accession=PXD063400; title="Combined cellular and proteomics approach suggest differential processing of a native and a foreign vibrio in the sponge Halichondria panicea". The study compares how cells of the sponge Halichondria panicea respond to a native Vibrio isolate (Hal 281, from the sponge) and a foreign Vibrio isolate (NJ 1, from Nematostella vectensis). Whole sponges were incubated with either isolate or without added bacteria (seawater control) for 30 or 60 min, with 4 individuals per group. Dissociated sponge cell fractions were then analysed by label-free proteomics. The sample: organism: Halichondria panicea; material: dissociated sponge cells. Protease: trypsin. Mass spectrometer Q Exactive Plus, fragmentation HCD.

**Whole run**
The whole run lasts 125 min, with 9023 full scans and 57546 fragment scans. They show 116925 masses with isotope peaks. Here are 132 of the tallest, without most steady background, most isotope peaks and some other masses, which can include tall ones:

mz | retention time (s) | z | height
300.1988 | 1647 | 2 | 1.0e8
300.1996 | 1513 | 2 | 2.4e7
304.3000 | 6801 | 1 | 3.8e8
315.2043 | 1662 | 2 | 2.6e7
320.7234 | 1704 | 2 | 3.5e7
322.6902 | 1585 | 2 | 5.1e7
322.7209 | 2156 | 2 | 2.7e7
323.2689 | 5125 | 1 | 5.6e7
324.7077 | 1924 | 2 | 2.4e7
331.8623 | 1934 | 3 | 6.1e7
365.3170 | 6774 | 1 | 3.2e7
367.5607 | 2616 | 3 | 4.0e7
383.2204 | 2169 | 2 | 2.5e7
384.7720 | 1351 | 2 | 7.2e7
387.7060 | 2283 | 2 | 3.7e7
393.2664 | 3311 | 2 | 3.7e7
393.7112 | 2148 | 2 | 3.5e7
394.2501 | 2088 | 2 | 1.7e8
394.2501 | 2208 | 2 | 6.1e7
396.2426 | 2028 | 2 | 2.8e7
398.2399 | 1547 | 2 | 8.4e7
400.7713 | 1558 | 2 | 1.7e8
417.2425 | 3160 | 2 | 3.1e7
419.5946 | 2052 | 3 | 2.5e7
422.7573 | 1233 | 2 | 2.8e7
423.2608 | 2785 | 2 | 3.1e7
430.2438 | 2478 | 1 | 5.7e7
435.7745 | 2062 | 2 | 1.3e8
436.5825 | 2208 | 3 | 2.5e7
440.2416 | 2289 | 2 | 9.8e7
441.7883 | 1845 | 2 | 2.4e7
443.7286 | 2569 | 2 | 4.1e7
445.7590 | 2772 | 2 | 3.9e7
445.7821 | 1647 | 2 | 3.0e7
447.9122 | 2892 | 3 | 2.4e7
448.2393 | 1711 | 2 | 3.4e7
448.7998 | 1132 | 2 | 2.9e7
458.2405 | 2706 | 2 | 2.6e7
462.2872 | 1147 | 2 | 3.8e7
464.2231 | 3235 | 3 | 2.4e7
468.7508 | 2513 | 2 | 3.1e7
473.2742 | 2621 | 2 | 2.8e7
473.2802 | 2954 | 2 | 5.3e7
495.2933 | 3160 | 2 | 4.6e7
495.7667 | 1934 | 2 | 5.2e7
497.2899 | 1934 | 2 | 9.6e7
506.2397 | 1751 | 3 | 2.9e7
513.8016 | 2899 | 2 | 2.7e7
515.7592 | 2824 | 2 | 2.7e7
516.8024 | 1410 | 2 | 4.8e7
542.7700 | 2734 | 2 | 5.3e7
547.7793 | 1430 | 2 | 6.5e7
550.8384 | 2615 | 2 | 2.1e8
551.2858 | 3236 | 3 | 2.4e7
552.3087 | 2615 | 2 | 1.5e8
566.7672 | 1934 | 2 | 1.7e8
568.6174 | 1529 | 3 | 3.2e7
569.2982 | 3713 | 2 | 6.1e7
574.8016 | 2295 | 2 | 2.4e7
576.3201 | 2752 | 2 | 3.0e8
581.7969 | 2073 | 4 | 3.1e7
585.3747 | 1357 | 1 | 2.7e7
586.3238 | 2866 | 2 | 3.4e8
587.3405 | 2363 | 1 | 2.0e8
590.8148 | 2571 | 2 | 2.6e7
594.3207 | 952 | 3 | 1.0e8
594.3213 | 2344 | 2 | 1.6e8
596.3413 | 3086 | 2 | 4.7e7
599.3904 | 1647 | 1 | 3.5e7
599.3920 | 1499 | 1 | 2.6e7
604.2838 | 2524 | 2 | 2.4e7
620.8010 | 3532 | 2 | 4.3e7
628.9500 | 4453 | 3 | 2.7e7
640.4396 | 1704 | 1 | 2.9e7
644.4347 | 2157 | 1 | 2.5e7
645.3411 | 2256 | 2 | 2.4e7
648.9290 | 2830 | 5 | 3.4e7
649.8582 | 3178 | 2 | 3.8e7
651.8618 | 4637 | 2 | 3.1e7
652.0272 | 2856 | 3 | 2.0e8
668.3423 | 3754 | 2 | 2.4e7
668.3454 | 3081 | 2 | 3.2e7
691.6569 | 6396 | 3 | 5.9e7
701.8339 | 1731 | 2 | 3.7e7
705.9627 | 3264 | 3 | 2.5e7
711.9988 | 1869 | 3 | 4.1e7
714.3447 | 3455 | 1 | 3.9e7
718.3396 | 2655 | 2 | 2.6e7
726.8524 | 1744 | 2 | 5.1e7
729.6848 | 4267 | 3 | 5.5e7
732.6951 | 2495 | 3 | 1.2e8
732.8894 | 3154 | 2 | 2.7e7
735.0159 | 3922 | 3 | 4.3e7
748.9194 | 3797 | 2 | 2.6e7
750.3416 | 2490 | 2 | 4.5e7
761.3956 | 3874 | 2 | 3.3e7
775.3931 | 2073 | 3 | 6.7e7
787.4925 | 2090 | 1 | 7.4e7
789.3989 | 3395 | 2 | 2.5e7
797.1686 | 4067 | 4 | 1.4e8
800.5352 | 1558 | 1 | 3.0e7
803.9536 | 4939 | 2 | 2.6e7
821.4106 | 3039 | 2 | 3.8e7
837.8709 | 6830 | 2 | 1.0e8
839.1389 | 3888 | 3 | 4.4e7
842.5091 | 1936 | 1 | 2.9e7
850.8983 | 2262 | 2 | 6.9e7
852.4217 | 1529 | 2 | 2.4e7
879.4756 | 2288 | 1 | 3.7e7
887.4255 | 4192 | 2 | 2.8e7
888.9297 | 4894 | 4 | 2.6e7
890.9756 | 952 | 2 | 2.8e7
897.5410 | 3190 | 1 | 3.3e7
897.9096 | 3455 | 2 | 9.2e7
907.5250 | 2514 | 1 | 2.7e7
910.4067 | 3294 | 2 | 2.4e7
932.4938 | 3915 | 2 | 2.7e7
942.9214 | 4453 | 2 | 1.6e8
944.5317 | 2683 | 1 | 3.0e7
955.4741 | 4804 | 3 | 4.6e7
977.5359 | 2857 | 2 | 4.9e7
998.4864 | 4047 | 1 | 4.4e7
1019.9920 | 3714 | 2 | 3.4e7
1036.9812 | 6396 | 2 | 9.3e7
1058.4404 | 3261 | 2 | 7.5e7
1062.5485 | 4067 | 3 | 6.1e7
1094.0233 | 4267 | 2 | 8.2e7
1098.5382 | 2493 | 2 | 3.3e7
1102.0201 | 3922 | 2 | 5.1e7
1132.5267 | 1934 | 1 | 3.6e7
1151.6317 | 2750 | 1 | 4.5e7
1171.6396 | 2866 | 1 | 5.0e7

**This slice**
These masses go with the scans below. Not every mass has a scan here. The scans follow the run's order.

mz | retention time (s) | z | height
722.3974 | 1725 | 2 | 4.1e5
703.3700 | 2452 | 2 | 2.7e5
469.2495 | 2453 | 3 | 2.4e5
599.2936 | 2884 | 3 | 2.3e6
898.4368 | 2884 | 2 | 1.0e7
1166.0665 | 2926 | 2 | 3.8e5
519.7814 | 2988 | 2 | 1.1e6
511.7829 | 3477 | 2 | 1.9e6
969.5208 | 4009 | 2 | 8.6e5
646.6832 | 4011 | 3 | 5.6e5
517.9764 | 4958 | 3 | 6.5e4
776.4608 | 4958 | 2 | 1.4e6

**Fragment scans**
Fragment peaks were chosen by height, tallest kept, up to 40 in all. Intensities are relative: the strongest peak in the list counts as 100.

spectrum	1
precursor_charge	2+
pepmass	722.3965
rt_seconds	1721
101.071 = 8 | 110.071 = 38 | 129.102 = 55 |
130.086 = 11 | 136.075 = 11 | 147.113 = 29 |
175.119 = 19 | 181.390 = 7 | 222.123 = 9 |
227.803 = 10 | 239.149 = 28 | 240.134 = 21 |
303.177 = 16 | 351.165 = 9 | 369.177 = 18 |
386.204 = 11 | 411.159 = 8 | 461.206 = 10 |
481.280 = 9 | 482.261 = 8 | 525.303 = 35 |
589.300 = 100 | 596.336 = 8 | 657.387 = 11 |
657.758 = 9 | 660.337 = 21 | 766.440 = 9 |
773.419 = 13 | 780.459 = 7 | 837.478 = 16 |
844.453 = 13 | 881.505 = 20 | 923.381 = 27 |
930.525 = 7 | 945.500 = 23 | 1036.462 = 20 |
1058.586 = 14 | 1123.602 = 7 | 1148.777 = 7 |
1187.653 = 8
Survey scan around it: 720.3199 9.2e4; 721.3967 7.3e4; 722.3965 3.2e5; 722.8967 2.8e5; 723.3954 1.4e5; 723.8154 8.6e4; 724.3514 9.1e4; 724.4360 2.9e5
Top candidate: QKEITALAPPTM(+15.99)K
Assignment confidence: high
What each peak is: 101.071 a1 | 129.102 y1-H2O | 130.086 y1-NH3 | 147.113 y1 | 239.149 b2-H2O | 240.134 b2-NH3 | 369.177 b3-NH3 | 386.204 b3 | 481.280 b4-H2O | 482.261 b4-NH3 | 525.303 b10++ | 589.300 y5 | 596.336 y6-CH4SO | 660.337 y6 | 766.440 b7-H2O | 773.419 y7 | 780.459 y8-CH4SO | 837.478 b8-H2O | 844.453 y8 | 881.505 y9-CH4SO | 945.500 y9 | 1058.586 y10 | 1187.653 y11

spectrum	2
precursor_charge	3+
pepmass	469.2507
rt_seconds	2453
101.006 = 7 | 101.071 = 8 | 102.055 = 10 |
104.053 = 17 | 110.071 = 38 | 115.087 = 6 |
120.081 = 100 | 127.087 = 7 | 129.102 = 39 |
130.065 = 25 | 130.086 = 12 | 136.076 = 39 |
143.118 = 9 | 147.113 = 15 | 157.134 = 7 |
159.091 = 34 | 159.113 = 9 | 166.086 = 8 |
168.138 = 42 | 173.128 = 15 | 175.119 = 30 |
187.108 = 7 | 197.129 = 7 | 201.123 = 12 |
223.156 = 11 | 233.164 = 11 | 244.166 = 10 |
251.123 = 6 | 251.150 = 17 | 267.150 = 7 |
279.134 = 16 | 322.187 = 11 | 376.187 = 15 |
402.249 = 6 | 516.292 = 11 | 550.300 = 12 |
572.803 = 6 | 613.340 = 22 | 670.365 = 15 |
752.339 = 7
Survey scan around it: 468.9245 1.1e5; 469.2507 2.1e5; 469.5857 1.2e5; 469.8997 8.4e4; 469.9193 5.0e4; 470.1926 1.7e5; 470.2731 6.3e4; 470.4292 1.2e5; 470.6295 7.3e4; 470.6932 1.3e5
Top candidate: HLAVEWGPNNIR
Assignment confidence: very high
What each peak is: 102.055 imm. E | 110.071 imm. H | 159.091 imm. W | 175.119 y1 | 223.156 a2 | 251.150 b2 | 322.187 b3 | 402.249 y3 | 516.292 y4 | 550.300 b5 | 613.340 y5 | 670.365 y6

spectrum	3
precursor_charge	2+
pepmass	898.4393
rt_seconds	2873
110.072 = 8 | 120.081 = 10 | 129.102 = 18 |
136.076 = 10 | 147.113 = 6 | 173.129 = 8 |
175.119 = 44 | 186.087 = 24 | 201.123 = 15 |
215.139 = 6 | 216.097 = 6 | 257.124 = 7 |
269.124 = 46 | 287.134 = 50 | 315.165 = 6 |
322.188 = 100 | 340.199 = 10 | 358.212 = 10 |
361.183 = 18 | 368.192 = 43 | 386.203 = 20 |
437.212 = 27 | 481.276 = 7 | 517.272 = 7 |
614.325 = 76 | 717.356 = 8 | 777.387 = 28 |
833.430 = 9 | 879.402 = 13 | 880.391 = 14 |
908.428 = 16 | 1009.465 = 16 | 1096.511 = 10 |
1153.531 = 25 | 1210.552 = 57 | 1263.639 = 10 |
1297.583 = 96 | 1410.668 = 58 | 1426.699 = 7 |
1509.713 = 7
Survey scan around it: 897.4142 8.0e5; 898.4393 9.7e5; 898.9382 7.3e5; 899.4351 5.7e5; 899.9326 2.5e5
Top candidate: ANTVLSGGSTM(+15.99)FPGLGDR
Assignment confidence: high
What each peak is: 120.081 imm. F | 173.129 int. TV-CO | 175.119 y1 | 186.087 b2 | 201.123 int. TV | 216.097 int. NT | 269.124 b3-H2O | 287.134 b3 | 315.165 int. NTV | 368.192 b4-H2O | 386.203 b4 | 481.276 b5-H2O | 517.272 y5 | 614.325 y6 | 908.428 y8 | 1096.511 y10 | 1153.531 y11 | 1210.552 y12 | 1297.583 y13 | 1410.668 y14

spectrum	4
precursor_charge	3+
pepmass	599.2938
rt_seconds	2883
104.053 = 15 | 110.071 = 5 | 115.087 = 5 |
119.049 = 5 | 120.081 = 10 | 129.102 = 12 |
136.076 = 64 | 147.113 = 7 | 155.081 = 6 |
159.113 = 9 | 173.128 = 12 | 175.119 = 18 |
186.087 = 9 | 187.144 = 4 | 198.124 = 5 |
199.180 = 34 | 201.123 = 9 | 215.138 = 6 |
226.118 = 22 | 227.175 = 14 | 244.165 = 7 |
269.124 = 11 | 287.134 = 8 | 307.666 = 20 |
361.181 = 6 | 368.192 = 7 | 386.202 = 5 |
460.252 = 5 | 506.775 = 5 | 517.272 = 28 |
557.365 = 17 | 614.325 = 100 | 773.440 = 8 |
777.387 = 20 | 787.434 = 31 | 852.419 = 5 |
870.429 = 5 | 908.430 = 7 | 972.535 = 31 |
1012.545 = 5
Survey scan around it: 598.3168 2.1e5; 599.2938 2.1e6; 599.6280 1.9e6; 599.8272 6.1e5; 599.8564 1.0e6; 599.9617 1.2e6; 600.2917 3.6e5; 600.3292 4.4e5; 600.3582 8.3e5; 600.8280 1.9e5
Same neutral mass as scan 3, at another charge and at about the same time. The peaks in common include that scan's b2, b3, b4, y1, y5, y6 and y8.
Top candidate: ANTVLSGGSTM(+15.99)FPGLGDR
Assignment confidence: high
What each peak is: 104.053 imm. M | 120.081 imm. F | 155.081 int. PG | 173.128 int. TV-CO | 175.119 y1 | 186.087 b2 | 201.123 int. TV | 269.124 b3-H2O | 287.134 b3 | 307.666 y6++ | 368.192 b4-H2O | 386.202 b4 | 460.252 y4 | 517.272 y5 | 614.325 y6 | 870.429 b10-H2O | 908.430 y8

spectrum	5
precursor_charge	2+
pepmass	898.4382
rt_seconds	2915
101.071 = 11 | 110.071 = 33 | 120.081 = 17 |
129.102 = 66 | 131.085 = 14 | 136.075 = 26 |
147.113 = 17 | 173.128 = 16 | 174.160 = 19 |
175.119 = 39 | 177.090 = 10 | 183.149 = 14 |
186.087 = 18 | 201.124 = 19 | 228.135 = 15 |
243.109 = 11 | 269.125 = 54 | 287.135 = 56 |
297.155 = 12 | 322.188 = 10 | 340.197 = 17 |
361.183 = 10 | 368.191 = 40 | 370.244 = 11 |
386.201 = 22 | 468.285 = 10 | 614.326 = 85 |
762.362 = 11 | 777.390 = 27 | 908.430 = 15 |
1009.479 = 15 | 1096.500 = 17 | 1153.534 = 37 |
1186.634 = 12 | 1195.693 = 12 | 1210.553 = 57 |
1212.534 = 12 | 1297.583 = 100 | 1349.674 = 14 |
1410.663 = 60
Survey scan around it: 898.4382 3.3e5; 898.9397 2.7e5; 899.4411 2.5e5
The same precursor as scan 3. Shared peaks include scan 3's y1, y6, y8, y10, y11, y12, y13 and y14.
Top candidate: ANTVLSGGSTM(+15.99)FPGLGDR
Assignment confidence: very high
What each peak is: 120.081 imm. F | 173.128 int. TV-CO | 175.119 y1 | 186.087 b2 | 201.124 int. TV | 228.135 int. GLG | 269.125 b3-H2O | 287.135 b3 | 368.191 b4-H2O | 386.201 b4 | 614.326 y6 | 908.430 y8 | 1009.479 y9 | 1096.500 y10 | 1153.534 y11 | 1210.553 y12 | 1297.583 y13 | 1410.663 y14

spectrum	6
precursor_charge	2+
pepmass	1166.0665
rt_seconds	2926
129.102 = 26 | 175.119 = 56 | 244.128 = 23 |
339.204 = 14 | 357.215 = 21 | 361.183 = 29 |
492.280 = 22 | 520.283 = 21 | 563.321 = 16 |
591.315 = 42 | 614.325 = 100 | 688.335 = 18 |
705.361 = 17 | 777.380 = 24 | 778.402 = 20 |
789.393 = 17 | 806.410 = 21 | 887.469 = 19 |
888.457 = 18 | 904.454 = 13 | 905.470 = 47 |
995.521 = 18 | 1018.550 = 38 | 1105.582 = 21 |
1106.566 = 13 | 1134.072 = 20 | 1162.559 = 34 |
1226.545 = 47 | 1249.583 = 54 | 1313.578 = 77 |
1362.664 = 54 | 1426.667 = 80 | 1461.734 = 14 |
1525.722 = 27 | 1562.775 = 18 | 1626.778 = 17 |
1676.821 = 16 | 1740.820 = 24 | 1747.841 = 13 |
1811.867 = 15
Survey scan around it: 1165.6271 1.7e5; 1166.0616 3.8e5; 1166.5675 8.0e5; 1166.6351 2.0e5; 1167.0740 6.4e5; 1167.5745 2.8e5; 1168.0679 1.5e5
Top candidate: KDLYANTALSGGTTM(+15.99)YPGIADR
Assignment confidence: high
What each peak is: 175.119 y1 | 244.128 b2 | 339.204 b3-H2O | 357.215 b3 | 361.183 y3 | 492.280 a4 | 520.283 b4 | 563.321 a5 | 591.315 b5 | 688.335 b6-NH3 | 705.361 b6 | 789.393 b7-NH3 | 806.410 b7 | 1134.072 precursor-CH4SO++ | 1461.734 y15-CH4SO | 1525.722 y15 | 1562.775 y16-CH4SO | 1626.778 y16 | 1676.821 y17-CH4SO | 1740.820 y17 | 1811.867 y18

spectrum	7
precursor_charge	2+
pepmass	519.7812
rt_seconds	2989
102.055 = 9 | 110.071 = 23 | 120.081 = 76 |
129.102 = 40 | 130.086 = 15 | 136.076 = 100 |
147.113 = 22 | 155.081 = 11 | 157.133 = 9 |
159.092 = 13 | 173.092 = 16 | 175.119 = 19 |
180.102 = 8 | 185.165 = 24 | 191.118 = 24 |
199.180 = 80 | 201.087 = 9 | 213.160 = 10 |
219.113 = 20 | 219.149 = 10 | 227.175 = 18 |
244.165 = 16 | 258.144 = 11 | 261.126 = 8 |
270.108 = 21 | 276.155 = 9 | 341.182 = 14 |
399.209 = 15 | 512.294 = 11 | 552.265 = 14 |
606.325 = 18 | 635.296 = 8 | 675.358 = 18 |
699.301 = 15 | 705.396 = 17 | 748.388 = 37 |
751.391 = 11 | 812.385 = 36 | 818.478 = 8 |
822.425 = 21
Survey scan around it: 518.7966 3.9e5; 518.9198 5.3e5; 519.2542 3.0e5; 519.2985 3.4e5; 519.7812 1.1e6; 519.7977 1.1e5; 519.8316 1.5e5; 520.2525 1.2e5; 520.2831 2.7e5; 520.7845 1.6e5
Top candidate: IILM(+15.99)FEEK
Assignment confidence: low
Alternatives: LILM(+15.99)FEEK (low)
What each peak is for the leading candidate: 102.055 imm. E | 120.081 imm. F | 129.102 y1-H2O | 130.086 y1-NH3 | 147.113 y1 | 199.180 a2 | 227.175 b2 | 258.144 y2-H2O | 276.155 y2 | 552.265 y4 | 699.301 y5 | 748.388 y6-CH4SO | 812.385 y6

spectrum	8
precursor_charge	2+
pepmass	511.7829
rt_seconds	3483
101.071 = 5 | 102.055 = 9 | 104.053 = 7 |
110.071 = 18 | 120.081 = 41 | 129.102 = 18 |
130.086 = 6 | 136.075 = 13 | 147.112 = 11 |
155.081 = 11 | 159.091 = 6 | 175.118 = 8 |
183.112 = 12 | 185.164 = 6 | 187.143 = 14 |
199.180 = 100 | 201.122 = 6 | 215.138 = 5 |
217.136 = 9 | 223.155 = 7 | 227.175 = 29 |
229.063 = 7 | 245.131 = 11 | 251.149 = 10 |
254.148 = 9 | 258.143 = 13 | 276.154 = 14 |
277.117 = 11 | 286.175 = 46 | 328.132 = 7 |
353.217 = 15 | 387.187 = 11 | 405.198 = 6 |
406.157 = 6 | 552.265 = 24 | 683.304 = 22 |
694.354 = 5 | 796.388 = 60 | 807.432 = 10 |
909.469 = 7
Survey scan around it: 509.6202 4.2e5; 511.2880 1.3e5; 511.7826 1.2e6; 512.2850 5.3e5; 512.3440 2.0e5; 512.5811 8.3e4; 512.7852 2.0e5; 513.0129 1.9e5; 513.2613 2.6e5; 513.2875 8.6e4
Top candidate: IILMFEEK
Assignment confidence: low
Alternatives: LILMFEEK (low)
What each peak is for the leading candidate: 102.055 imm. E | 104.053 imm. M | 120.081 imm. F | 129.102 y1-H2O | 130.086 y1-NH3 | 147.112 y1 | 199.180 a2 | 217.136 int. LM-CO | 227.175 b2 | 245.131 int. LM | 258.143 y2-H2O | 276.154 y2 | 277.117 int. FE | 387.187 y3-H2O | 405.198 y3 | 406.157 int. FEE | 552.265 y4 | 683.304 y5 | 796.388 y6 | 909.469 y7

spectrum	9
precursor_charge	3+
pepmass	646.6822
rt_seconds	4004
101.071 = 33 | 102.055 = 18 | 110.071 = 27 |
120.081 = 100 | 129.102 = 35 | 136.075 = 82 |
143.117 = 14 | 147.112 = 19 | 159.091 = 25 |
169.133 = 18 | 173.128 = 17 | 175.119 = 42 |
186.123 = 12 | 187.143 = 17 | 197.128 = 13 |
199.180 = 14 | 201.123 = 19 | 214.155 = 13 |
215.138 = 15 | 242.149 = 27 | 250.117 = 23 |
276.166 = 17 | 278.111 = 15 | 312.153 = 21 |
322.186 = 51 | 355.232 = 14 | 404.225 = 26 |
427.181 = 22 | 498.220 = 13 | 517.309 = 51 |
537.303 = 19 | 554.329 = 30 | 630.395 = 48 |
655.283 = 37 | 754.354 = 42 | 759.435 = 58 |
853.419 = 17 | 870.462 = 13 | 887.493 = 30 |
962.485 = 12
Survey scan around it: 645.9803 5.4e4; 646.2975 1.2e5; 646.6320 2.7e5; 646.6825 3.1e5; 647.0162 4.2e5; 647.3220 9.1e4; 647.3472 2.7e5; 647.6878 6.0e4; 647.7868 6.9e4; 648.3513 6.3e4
Top candidate: QLLQAPVDDAQEILQTR
Assignment confidence: very high
What each peak is: 101.071 a1 | 102.055 imm. E | 175.119 y1 | 214.155 a2 | 242.149 b2 | 276.166 y2 | 312.153 int. PVD | 355.232 b3 | 404.225 y3 | 427.181 int. PVDD | 498.220 int. PVDDA | 517.309 y4 | 537.303 b5-NH3 | 554.329 b5 | 630.395 y5 | 759.435 y6 | 870.462 y7-NH3 | 887.493 y7 | 962.485 b9-H2O

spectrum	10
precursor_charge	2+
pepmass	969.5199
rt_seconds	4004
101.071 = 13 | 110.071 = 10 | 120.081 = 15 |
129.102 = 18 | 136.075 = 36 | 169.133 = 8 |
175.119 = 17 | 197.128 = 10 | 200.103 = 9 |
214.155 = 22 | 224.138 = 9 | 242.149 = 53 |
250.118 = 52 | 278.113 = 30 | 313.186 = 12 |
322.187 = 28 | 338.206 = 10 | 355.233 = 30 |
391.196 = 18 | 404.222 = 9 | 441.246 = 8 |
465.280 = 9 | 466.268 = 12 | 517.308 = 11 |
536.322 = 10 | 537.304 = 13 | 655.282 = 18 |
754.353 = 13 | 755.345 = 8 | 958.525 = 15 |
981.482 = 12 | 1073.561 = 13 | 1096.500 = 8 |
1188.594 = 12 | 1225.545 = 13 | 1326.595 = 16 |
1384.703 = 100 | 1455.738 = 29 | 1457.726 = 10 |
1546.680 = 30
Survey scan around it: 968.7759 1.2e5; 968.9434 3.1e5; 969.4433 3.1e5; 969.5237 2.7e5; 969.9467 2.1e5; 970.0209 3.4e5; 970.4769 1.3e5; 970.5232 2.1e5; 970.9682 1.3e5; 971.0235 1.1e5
Same neutral mass as scan 9, at another charge and at about the same time. Recurring here: scan 9's b2, b3, y1, y3 and y4.
Top candidate: QLLQAPVDDAQEILQTR
Assignment confidence: very high
What each peak is: 101.071 a1 | 169.133 int. PV-CO | 175.119 y1 | 197.128 int. PV | 200.103 int. QA | 214.155 a2 | 224.138 b2-H2O | 242.149 b2 | 313.186 int. LQA | 338.206 b3-NH3 | 355.233 b3 | 404.222 y3 | 465.280 b4-H2O | 466.268 b4-NH3 | 517.308 y4 | 536.322 b5-H2O | 537.304 b5-NH3 | 958.525 y8 | 1073.561 y9 | 1188.594 y10 | 1384.703 y12 | 1455.738 y13

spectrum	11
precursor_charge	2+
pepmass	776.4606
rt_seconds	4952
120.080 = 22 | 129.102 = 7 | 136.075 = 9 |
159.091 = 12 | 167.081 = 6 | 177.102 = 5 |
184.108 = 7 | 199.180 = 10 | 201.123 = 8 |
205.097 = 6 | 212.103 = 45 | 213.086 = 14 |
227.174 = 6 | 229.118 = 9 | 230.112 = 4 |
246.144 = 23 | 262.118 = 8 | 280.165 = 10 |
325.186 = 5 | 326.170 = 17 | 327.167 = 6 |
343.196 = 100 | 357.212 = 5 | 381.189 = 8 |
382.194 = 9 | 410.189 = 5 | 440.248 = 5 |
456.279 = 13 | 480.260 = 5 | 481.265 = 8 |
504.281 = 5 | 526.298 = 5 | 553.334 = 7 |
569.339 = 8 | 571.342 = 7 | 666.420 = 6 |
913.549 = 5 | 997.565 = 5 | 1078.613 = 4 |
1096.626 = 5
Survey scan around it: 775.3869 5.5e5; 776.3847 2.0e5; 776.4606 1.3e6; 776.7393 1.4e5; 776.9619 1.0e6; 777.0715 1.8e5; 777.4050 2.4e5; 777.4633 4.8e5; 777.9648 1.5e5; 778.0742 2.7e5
Top candidate: LLSGVTIAQGGVLPNI
Assignment confidence: high
What each peak is: 184.108 int. PN-CO | 199.180 a2 | 201.123 int. LS | 212.103 int. PN | 227.174 b2 | 229.118 y2-NH3 | 246.144 y2 | 325.186 y3-H2O | 326.170 y3-NH3 | 343.196 y3 | 357.212 int. LSGV | 456.279 y4 | 553.334 b6-H2O | 571.342 b6 | 666.420 b7-H2O | 997.565 b11 | 1078.613 b12-H2O | 1096.626 b12

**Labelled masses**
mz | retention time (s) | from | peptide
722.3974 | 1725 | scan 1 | QKEITALAPPTM(+15.99)K
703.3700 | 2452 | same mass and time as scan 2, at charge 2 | HLAVEWGPNNIR
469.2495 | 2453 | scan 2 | HLAVEWGPNNIR
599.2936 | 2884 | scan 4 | ANTVLSGGSTM(+15.99)FPGLGDR
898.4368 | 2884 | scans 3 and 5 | ANTVLSGGSTM(+15.99)FPGLGDR
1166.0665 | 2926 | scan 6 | KDLYANTALSGGTTM(+15.99)YPGIADR
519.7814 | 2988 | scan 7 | IILM(+15.99)FEEK (I or L uncertain)
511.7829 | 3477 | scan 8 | IILMFEEK (I or L uncertain)
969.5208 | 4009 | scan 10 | QLLQAPVDDAQEILQTR
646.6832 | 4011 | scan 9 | QLLQAPVDDAQEILQTR
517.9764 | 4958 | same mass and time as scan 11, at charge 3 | LLSGVTIAQGGVLPNI
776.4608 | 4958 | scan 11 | LLSGVTIAQGGVLPNI